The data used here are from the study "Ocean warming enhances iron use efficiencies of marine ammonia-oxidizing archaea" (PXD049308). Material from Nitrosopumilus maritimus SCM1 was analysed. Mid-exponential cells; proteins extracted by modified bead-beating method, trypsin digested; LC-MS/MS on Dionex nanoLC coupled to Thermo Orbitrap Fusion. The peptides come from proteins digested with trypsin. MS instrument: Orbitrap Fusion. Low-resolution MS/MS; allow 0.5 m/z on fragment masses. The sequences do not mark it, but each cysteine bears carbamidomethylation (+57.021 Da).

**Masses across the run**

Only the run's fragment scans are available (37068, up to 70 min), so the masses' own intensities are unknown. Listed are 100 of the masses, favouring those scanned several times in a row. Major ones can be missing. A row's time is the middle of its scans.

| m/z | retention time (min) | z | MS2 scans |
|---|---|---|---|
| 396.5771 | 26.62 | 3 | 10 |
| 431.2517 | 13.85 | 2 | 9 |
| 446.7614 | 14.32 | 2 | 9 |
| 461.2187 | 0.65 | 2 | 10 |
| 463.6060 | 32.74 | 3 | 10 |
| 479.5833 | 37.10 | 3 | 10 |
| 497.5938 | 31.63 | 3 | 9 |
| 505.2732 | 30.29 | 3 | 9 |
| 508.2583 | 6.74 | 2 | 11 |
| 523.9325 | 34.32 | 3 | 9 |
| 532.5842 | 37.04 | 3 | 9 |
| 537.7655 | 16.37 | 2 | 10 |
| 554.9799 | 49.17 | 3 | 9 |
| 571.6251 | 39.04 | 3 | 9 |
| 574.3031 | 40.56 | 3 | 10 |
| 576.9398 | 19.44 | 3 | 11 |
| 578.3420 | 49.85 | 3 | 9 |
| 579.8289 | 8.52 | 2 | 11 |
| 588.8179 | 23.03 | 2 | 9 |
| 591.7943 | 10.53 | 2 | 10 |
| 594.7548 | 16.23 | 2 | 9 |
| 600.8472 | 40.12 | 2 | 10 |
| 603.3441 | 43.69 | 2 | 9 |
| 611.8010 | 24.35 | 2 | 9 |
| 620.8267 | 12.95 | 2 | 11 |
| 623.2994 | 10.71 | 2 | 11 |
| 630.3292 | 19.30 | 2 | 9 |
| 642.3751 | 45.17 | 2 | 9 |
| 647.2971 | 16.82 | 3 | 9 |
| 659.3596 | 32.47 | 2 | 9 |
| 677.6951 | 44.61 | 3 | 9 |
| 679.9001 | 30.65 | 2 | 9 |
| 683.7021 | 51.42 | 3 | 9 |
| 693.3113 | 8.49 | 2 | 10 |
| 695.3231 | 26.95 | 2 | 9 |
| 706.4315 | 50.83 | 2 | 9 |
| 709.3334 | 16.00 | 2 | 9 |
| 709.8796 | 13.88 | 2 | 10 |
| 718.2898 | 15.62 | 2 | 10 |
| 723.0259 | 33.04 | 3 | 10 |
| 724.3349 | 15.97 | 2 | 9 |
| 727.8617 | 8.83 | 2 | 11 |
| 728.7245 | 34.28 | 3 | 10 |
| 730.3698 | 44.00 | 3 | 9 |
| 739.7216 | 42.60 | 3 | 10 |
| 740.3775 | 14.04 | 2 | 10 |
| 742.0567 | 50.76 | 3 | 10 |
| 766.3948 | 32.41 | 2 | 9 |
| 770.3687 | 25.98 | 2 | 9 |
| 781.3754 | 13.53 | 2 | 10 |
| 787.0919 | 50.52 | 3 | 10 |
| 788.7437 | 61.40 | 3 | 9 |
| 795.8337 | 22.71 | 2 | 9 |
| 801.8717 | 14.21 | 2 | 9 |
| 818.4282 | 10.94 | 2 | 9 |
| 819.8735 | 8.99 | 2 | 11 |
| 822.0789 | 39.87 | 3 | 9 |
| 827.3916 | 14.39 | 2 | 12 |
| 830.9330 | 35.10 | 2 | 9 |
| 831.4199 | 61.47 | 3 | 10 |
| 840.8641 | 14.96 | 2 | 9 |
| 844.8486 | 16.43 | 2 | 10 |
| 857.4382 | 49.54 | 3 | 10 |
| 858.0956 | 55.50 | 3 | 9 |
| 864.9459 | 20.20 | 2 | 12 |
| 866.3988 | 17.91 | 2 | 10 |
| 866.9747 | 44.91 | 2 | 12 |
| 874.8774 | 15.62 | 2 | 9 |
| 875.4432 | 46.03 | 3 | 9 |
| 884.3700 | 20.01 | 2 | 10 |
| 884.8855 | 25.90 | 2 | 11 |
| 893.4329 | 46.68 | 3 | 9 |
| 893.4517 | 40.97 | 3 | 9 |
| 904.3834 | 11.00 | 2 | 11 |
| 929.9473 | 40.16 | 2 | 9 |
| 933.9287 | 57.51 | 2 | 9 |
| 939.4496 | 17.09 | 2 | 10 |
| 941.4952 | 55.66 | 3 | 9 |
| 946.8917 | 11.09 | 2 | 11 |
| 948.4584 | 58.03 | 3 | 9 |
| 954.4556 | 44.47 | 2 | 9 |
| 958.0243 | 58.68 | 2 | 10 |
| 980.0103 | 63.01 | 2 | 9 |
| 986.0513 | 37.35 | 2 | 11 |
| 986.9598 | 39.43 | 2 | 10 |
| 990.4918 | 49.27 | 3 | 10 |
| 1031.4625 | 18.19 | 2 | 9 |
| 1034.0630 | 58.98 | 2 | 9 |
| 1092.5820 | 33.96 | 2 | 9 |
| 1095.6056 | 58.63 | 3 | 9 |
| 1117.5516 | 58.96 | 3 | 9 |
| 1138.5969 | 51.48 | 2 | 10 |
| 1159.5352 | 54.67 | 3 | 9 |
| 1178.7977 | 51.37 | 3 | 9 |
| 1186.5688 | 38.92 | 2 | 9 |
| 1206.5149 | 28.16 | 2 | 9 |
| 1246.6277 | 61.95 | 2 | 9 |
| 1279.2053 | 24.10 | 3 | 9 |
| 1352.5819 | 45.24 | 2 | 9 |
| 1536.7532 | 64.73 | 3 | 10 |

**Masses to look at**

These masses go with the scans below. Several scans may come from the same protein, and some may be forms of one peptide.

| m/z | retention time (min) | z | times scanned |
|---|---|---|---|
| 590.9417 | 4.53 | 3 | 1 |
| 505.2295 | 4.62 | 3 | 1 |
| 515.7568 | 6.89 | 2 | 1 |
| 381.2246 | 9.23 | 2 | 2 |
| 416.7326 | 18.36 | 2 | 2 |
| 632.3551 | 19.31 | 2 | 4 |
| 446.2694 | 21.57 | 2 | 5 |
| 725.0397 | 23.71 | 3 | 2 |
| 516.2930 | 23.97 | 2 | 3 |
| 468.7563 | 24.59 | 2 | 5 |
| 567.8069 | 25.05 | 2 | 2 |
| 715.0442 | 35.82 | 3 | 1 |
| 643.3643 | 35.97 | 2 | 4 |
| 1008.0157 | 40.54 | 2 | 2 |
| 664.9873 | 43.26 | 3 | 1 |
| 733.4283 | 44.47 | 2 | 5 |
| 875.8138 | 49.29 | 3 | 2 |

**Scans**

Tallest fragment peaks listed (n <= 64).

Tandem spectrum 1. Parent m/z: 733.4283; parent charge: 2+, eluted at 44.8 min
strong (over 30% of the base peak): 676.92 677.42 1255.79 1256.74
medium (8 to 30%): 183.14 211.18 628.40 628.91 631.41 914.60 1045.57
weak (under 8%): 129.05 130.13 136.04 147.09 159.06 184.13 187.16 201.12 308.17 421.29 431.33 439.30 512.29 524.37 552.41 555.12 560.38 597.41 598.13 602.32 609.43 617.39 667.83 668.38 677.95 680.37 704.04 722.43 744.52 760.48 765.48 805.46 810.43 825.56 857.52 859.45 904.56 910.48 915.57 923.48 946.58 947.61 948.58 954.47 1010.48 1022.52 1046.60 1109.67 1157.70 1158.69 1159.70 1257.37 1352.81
Putative peptide: IPPIMGLIAEQGVK (high, 99%)
What each peak is:
147.09  y1
431.33  y4
560.38  y5
631.41  y6
744.52  y7
857.52  y8
914.60  y9
1045.57  y10
1158.69  y11
1255.79  y12
628.40  y12²⁺
1352.81  y13
676.92  y13²⁺
211.18  b2
308.17  b3
421.29  b4
552.41  b5
609.43  b6
722.43  b7
129.05  y1-H2O
183.14  a2
524.37  a5
915.57  y9+i
1046.60  y10+i
1256.74  y12+i

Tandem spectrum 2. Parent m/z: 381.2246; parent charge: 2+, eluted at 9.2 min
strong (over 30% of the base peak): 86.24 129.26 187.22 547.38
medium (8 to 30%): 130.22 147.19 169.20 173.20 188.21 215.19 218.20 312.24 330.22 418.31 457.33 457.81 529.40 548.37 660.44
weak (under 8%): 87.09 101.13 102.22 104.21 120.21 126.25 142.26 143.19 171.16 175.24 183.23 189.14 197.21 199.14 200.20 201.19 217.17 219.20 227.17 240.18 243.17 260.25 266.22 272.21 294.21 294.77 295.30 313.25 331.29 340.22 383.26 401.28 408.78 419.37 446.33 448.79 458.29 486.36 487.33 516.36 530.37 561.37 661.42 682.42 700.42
Putative peptide: TLESLAK (fairly high, 95%)
What each peak is:
147.19  y1
218.20  y2
418.31  y4
547.38  y5
660.44  y6
215.19  b2
129.26  y1-H2O
401.28  y4-NH3
529.40  y5-H2O
197.21  b2-H2O
187.22  a2
516.36  a5
86.24  immonium L/I
419.37  y4+i
548.37  y5+i
661.42  y6+i

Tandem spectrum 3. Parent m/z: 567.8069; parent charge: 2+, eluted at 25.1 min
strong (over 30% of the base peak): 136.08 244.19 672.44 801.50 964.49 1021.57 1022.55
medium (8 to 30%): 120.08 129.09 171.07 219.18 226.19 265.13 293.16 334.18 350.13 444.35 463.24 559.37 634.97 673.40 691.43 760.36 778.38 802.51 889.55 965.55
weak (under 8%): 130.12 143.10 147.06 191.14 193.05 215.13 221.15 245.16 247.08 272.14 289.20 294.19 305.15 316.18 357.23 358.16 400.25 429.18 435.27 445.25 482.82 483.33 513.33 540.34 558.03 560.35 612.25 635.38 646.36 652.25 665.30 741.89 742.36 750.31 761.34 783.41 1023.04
Putative peptide: IGYEIDSLPK (high, 99%)
What each peak is:
147.06  y1
244.19  y2
357.23  y3
444.35  y4
559.37  y5
672.44  y6
801.50  y7
964.49  y8
482.82  y8²⁺
1021.57  y9
171.07  b2
334.18  b3
463.24  b4
691.43  b6
778.38  b7
129.09  y1-H2O
226.19  y2-H2O
783.41  y7-H2O
316.18  b3-H2O
760.36  b7-H2O
143.10  a2
435.27  a4
136.08  immonium Y
560.35  y5+i
761.34  b7-H2O+i
802.51  y7+i
965.55  y8+i
1022.55  y9+i

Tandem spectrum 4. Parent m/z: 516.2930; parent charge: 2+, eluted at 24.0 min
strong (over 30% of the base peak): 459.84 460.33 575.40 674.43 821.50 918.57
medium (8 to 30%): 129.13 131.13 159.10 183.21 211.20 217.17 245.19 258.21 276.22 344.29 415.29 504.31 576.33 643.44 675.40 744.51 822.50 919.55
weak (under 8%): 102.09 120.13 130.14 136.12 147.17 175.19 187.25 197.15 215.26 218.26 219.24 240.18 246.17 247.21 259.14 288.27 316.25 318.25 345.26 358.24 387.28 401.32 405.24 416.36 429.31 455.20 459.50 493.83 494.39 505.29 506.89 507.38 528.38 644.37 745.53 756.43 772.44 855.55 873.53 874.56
Putative peptide: IPFVAVEEK (high, 99%)
What each peak is:
147.17  y1
276.22  y2
405.24  y3
504.31  y4
575.40  y5
288.27  y5²⁺
674.43  y6
821.50  y7
918.57  y8
459.84  y8²⁺
211.20  b2
358.24  b3
528.38  b5
756.43  b7
129.13  y1-H2O
258.21  y2-H2O
387.28  y3-H2O
183.21  a2
429.31  a4
507.38  precursor-H2O²⁺
120.13  immonium F
505.29  y4+i
576.33  y5+i
675.40  y6+i
822.50  y7+i
919.55  y8+i

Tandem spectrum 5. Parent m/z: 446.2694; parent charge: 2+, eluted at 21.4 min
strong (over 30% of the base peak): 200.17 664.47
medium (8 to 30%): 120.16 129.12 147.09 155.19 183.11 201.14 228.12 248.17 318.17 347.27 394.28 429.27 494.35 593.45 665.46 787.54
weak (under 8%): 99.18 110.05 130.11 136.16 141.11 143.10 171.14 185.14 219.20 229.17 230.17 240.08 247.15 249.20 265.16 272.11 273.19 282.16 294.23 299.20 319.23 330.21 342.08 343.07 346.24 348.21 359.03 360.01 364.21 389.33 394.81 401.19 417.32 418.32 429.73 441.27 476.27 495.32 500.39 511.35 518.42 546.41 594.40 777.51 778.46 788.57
Putative peptide: NIAVFVTK (high, 99%)
What each peak is:
147.09  y1
248.17  y2
347.27  y3
494.35  y4
593.45  y5
664.47  y6
777.51  y7
389.33  y7²⁺
228.12  b2
299.20  b3
129.12  y1-H2O
230.17  y2-H2O
330.21  y3-NH3
282.16  b3-NH3
200.17  a2
120.16  immonium F
495.32  y4+i
594.40  y5+i
665.46  y6+i

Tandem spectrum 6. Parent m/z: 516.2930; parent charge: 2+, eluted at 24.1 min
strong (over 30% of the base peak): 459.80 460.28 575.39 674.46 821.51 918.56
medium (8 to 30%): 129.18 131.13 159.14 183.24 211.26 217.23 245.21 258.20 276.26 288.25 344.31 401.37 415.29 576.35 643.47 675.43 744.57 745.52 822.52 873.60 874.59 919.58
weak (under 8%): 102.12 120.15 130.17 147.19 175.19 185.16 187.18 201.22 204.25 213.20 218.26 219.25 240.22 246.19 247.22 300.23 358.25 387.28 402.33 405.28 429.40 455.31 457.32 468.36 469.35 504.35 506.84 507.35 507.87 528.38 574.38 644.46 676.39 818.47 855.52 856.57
The same precursor as scan 4 and at about the same time. Recurring here: scan 4's y3, y4, y5, y5²⁺, y6, y7, y8 and y8²⁺.
Putative peptide: IPFVAVEEK (high, 99%)
What each peak is:
147.19  y1
276.26  y2
405.28  y3
504.35  y4
575.39  y5
288.25  y5²⁺
674.46  y6
821.51  y7
918.56  y8
459.80  y8²⁺
211.26  b2
358.25  b3
457.32  b4
528.38  b5
129.18  y1-H2O
258.20  y2-H2O
387.28  y3-H2O
183.24  a2
429.40  a4
507.35  precursor-H2O²⁺
120.15  immonium F
576.35  y5+i
675.43  y6+i
822.52  y7+i
919.58  y8+i

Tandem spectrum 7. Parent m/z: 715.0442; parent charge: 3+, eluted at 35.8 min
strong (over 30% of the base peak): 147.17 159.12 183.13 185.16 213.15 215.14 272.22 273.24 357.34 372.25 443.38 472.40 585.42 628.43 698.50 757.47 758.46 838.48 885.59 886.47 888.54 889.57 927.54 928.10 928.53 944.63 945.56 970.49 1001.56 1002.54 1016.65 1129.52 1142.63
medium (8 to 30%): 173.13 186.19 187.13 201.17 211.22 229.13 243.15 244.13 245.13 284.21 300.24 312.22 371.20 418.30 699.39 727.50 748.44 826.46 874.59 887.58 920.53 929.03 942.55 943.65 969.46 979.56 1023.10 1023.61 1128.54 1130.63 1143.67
Putative peptide: KSAMPIVGGETAIMPDVIEGK (high, 98%)
What each peak is:
147.17  y1
757.47  y7
888.54  y8
1001.56  y9
418.30  b4
727.50  b7
1142.63  b12
187.13  y2-NH3
628.43  b6 or b13²⁺
970.49  b10 or b19²⁺
1002.54  y9+i
1143.67  b12+i

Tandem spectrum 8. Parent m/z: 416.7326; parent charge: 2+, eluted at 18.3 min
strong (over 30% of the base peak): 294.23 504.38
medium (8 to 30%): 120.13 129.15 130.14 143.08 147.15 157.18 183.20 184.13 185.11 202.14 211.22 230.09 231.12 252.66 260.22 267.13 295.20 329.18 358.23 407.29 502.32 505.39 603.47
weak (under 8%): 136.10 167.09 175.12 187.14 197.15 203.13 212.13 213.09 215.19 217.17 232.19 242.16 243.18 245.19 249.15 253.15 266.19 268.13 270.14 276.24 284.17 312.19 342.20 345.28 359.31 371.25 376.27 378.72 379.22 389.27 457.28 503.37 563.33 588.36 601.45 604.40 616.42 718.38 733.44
Putative peptide: NDVPIFK (high, 99%)
What each peak is:
147.15  y1
294.23  y2
407.29  y3
504.38  y4
252.66  y4²⁺
603.47  y5
718.38  y6
230.09  b2
329.18  b3
129.15  y1-H2O
276.24  y2-H2O
389.27  y3-H2O
213.09  b2-NH3
312.19  b3-NH3
202.14  a2
120.13  immonium F
505.39  y4+i
604.40  y5+i

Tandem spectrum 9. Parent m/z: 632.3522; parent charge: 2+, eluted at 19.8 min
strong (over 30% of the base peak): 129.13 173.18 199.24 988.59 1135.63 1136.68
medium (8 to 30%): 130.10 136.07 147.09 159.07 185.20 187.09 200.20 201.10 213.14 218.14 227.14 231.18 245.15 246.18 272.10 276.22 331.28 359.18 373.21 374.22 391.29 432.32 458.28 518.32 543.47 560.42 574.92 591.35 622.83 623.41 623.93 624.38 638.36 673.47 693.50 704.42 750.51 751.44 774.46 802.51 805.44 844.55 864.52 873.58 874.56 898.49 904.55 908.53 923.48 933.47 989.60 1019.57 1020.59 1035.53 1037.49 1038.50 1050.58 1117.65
Putative peptide: KFDAEIQTLAK (high, 99%)
What each peak is:
147.09  y1
218.14  y2
331.28  y3
432.32  y4
560.42  y5
673.47  y6
802.51  y7
873.58  y8
988.59  y9
1135.63  y10
276.22  b2
391.29  b3
591.35  b5
704.42  b6
933.47  b8
1117.65  b10
129.13  y1-H2O
373.21  b3-H2O
623.41  precursor-H2O²⁺
874.56  y8+i
989.60  y9+i
1136.68  y10+i

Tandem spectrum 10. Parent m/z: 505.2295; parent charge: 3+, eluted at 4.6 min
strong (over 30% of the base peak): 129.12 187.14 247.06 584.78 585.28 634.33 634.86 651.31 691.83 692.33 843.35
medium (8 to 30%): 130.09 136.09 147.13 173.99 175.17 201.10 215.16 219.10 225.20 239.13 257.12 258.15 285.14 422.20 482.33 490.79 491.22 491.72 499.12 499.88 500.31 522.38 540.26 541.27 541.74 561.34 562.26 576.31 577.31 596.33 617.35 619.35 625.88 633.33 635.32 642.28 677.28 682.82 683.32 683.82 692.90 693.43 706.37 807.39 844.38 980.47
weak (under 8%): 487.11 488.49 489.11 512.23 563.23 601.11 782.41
Putative peptide: MDVSTHHETNSQK (high, 99%)
What each peak is:
147.13  y1
577.31  y5
706.37  y6
843.35  y7
422.20  y7²⁺
980.47  y8
490.79  y8²⁺
541.27  y9²⁺
584.78  y10²⁺
634.33  y11²⁺
691.83  y12²⁺
247.06  b2
129.12  y1-H2O
257.12  y2-H2O
219.10  a2
844.38  y7+i

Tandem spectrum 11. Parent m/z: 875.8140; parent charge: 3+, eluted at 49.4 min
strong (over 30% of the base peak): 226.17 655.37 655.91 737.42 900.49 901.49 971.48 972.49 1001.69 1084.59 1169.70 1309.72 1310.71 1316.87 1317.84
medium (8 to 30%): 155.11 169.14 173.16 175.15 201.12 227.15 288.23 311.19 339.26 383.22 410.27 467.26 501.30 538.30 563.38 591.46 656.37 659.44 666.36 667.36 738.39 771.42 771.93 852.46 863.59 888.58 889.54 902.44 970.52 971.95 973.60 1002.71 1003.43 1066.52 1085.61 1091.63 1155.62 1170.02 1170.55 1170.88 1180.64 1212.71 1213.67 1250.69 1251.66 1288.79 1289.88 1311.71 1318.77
Putative peptide: IINIHPSLLPAFPGALAYAQAYER (high, 99%)
What each peak is:
175.15  y1
467.26  y3
538.30  y4
666.36  y5
737.42  y6
900.49  y7
971.48  y8
1084.59  y9
1155.62  y10
1212.71  y11
1309.72  y12
655.37  y12²⁺
591.46  b5
888.58  b8
1001.69  b9
501.30  b9²⁺
1169.70  b11
1316.87  b12
771.42  b15²⁺
863.59  b17²⁺
563.38  a5
667.36  y5+i
738.39  y6+i
889.54  b8+i
901.49  y7+i
1002.71  b9+i
1085.61  y9+i
1213.67  y11+i
1310.71  y12+i
1317.84  b12+i

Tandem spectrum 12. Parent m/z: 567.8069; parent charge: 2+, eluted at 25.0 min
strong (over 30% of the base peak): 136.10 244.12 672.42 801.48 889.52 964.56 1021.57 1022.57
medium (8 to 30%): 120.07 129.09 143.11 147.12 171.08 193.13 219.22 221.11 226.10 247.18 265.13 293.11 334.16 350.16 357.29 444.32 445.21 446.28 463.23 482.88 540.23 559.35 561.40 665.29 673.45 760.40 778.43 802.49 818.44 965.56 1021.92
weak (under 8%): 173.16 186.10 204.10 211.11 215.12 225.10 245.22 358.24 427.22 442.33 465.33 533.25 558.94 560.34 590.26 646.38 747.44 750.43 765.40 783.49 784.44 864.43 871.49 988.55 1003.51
Same precursor as scan 3 and at about the same time. Shared peaks include that scan's y3, y4, y5, y6, y7, y8, y8²⁺ and y9.
Putative peptide: IGYEIDSLPK (high, 99%)
What each peak is:
147.12  y1
244.12  y2
357.29  y3
444.32  y4
559.35  y5
672.42  y6
801.48  y7
964.56  y8
482.88  y8²⁺
1021.57  y9
171.08  b2
334.16  b3
463.23  b4
778.43  b7
988.55  b9
129.09  y1-H2O
226.10  y2-H2O
427.22  y4-NH3
783.49  y7-H2O
784.44  y7-NH3
1003.51  y9-H2O
760.40  b7-H2O
143.11  a2
750.43  a7
558.94  precursor-H2O²⁺
136.10  immonium Y
560.34  y5+i
673.45  y6+i
802.49  y7+i
965.56  y8+i

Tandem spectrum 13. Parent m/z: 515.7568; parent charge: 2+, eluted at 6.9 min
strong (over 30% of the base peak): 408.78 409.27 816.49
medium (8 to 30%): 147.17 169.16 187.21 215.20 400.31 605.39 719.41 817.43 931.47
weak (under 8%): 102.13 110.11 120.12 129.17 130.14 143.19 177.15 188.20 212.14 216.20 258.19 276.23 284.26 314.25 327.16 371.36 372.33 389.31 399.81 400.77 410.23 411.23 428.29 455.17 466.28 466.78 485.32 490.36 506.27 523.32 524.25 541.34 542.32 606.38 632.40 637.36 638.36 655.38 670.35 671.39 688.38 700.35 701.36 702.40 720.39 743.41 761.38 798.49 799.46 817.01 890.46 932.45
Putative peptide: VDPNDTLEK (high, 99%)
What each peak is:
147.17  y1
276.23  y2
389.31  y3
490.36  y4
605.39  y5
719.41  y6
816.49  y7
408.78  y7²⁺
931.47  y8
466.28  y8²⁺
215.20  b2
541.34  b5
129.17  y1-H2O
258.19  y2-H2O
702.40  y6-NH3
798.49  y7-H2O
523.32  b5-H2O
524.25  b5-NH3
187.21  a2
284.26  a3
606.38  y5+i
720.39  y6+i
932.45  y8+i

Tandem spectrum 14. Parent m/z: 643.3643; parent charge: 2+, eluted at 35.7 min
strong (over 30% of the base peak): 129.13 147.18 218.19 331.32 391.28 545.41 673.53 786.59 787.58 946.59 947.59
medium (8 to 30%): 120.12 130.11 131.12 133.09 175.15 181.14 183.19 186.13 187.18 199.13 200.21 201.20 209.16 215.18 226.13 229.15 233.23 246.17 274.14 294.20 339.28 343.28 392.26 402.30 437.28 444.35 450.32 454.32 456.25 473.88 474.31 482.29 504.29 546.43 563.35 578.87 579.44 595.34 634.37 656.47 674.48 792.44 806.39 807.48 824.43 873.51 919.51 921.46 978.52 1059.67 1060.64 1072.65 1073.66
Putative peptide: EPLCLQTILAK (high, 99%)
What each peak is:
147.18  y1
218.19  y2
331.32  y3
444.35  y4
545.41  y5
673.53  y6
786.59  y7
946.59  y8
473.88  y8²⁺
1059.67  y9
578.87  y10²⁺
129.13  y1-H2O
201.20  y2-NH3
656.47  y6-NH3
209.16  b2-H2O
482.29  b4-H2O
595.34  b5-H2O
824.43  b7-H2O
199.13  a2
634.37  precursor-H2O²⁺
546.43  y5+i
674.48  y6+i
787.58  y7+i
947.59  y8+i
1060.64  y9+i

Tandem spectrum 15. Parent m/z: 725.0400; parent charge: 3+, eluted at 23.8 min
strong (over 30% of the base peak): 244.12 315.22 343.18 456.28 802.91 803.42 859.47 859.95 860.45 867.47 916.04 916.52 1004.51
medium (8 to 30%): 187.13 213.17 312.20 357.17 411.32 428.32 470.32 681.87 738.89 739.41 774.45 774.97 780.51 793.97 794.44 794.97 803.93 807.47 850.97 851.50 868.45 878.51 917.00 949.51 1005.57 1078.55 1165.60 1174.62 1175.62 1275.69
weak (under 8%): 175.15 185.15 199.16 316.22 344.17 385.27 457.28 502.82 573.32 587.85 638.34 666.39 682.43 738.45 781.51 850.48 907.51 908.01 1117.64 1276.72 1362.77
Putative peptide: AGDVIIGANSTGIHSNGYSLAR (high, 99%)
What each peak is:
175.15  y1
666.39  y6
780.51  y7
867.47  y8
1004.51  y9
502.82  y9²⁺
1117.64  y10
1174.62  y11
587.85  y11²⁺
1275.69  y12
638.34  y12²⁺
1362.77  y13
681.87  y13²⁺
738.89  y14²⁺
802.91  y16²⁺
859.47  y17²⁺
573.32  y17³⁺
916.04  y18²⁺
244.12  b3
343.18  b4
456.28  b5
908.01  b19²⁺
793.97  y16-H2O²⁺
315.22  a4
428.32  y4-H2O or a5
457.28  b5+i
781.51  y7+i
868.45  y8+i
1005.57  y9+i
1175.62  y11+i
1276.72  y12+i

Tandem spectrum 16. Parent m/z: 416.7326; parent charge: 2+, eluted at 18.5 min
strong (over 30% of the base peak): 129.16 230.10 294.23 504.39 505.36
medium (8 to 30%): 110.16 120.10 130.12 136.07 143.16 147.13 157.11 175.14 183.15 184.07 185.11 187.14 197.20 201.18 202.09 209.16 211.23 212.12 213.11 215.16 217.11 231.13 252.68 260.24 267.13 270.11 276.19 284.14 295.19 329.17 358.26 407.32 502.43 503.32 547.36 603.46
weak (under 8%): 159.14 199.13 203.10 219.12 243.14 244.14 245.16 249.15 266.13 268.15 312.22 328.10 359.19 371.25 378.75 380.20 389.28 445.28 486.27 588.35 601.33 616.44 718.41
The same precursor as scan 8 and at about the same time. Recurring here: that scan's b3, y1, y2, y3, y4, y4²⁺, y5 and y6.
Putative peptide: NDVPIFK (high, 99%)
What each peak is:
147.13  y1
294.23  y2
407.32  y3
504.39  y4
252.68  y4²⁺
603.46  y5
718.41  y6
230.10  b2
329.17  b3
129.16  y1-H2O
276.19  y2-H2O
389.28  y3-H2O
213.11  b2-NH3
312.22  b3-NH3
202.09  a2
120.10  immonium F
505.36  y4+i

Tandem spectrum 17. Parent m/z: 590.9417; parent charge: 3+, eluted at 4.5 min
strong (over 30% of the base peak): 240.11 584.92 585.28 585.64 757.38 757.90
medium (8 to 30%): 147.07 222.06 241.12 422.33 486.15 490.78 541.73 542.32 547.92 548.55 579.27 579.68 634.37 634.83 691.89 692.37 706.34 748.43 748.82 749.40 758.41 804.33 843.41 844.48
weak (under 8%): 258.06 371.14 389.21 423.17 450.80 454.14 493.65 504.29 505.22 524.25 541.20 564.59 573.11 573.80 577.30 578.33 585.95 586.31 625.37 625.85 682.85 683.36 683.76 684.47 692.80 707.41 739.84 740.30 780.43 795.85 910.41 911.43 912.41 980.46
Relative to scan 10, this peptide measures about 257.14 Da heavier. The peaks in common include scan 10's y7, y7²⁺, y8, y8²⁺, y9²⁺, y10²⁺, y11²⁺ and y12²⁺. Shifted by that mass: that scan's b2 to 504.29 (b4 here).
Putative peptide: EKMDVSTHHETNSQK (high, 99%)
What each peak is:
147.07  y1
577.30  y5
706.34  y6
843.41  y7
422.33  y7²⁺
980.46  y8
490.78  y8²⁺
541.73  y9²⁺
584.92  y10²⁺
634.37  y11²⁺
691.89  y12²⁺
757.38  y13²⁺
389.21  b3
504.29  b4
240.11  b2-H2O
371.14  b3-H2O
486.15  b4-H2O
910.41  b8-H2O
804.33  b14-NH3²⁺ or b14-H2O²⁺
707.41  y6+i

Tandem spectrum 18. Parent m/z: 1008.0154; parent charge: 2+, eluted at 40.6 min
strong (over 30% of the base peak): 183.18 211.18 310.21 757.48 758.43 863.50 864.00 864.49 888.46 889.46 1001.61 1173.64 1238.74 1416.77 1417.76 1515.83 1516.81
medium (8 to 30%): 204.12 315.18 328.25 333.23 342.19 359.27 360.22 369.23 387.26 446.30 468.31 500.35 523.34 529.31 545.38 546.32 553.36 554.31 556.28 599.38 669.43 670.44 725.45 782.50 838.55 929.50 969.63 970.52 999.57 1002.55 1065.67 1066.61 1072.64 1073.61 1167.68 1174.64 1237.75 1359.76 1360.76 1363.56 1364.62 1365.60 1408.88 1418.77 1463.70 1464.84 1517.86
Against scan 7, the neutral mass is about 128.09 Da lighter. Recurring here: scan 7's y7, y8 and y9. Moved by the same mass: that scan's b7 to 599.38 (b6 here).
Putative peptide: SAMPIVGGETAIMPDVIEGK (high, 99%)
What each peak is:
204.12  y2
333.23  y3
446.30  y4
545.38  y5
757.48  y7
888.46  y8
1001.61  y9
1072.64  y10
1173.64  y11
1359.76  y13
1416.77  y14
1515.83  y15
863.50  y17²⁺
387.26  b4
500.35  b5
599.38  b6
315.18  y3-H2O
369.23  b4-H2O
359.27  a4
758.43  y7+i
889.46  y8+i
1002.55  y9+i
1073.61  y10+i
1174.64  y11+i
1360.76  y13+i
1417.76  y14+i
1516.81  y15+i

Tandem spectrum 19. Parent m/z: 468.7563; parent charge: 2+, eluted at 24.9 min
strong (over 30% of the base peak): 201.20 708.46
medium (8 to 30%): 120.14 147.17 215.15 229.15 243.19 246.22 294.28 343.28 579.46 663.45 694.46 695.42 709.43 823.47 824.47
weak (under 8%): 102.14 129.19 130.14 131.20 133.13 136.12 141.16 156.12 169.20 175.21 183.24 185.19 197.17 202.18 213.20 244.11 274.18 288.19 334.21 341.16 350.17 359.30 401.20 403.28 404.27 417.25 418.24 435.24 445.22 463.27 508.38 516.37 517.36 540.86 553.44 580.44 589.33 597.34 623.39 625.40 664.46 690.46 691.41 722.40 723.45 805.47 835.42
Putative peptide: LEADTLFK (high, 99%)
What each peak is:
147.17  y1
294.28  y2
508.38  y4
623.39  y5
694.46  y6
823.47  y7
243.19  b2
129.19  y1-H2O
805.47  y7-H2O
625.40  b6-H2O
215.15  a2
120.14  immonium F
695.42  y6+i
824.47  y7+i

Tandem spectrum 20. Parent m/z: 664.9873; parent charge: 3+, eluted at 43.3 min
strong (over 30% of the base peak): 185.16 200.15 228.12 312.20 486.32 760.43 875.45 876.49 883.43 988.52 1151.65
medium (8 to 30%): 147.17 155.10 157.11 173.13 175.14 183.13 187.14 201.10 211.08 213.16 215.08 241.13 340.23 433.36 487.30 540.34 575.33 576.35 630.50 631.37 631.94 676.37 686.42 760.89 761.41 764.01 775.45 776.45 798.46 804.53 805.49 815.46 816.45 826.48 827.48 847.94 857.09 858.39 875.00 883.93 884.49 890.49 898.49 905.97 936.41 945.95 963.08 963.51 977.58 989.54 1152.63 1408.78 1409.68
Putative peptide: NLNGSVEQYIDGYLDHR (high, 99%)
What each peak is:
175.14  y1
312.20  y2
540.34  y4
760.43  y6
875.45  y7
988.52  y8
1151.65  y9
576.35  y9²⁺
1408.78  y11
826.48  y14²⁺
883.43  y15²⁺
228.12  b2
486.32  b5
858.39  y7-NH3
200.15  a2
686.42  y5-NH3 or a7
487.30  b5+i
876.49  y7+i
989.54  y8+i
1152.63  y9+i

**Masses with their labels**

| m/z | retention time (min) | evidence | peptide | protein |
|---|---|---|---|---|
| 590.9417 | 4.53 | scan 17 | EKMDVSTHHETNSQK | Formyl transferase domain protein (A9A2Z1) |
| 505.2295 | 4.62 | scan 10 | MDVSTHHETNSQK | Formyl transferase domain protein (A9A2Z1) |
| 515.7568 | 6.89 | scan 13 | VDPNDTLEK | Formyl transferase domain protein (A9A2Z1) |
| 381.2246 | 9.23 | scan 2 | TLESLAK | Formyl transferase domain protein (A9A2Z1) |
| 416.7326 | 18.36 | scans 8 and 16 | NDVPIFK | purM |
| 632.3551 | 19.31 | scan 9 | KFDAEIQTLAK | Formyl transferase domain protein (A9A2Z1) |
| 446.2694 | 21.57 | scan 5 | NIAVFVTK | Formyl transferase domain protein (A9A2Z1) |
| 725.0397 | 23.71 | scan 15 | AGDVIIGANSTGIHSNGYSLAR | purM |
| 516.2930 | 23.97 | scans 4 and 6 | IPFVAVEEK | Formyl transferase domain protein (A9A2Z1) |
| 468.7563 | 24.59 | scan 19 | LEADTLFK | Formyl transferase domain protein (A9A2Z1) |
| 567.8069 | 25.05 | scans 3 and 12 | IGYEIDSLPK | purM |
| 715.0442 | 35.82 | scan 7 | KSAMPIVGGETAIMPDVIEGK | purM |
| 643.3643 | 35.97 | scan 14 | EPLCLQTILAK | Formyl transferase domain protein (A9A2Z1) |
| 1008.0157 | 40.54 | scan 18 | SAMPIVGGETAIMPDVIEGK | purM |
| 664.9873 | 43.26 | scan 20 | NLNGSVEQYIDGYLDHR | Rossmann fold nucleotide-binding protein (A9A3J4) |
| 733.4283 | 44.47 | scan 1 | IPPIMGLIAEQGVK | purM |
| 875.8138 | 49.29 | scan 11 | IINIHPSLLPAFPGALAYAQAYER | Formyl transferase domain protein (A9A2Z1) |

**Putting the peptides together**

- Scans 1, 3, 7, 8, 12, 15, 16 and 18: 6 peptides of Phosphoribosylformylglycinamidine cyclo-ligase (purM, A9A265). These scans cover residues 111-117, 129-149, 176-197 and 260-283 of its 340 residues.
- Scans 2, 4, 5, 6, 9, 10, 11, 13, 14, 17 and 19: 10 peptides of Formyl transferase domain protein (Nmar_0223, A9A2Z1). These scans cover residues 70-80, 82-115, 132-138, 142-150, 192-215, 244-252 and 260-267 of its 289 residues.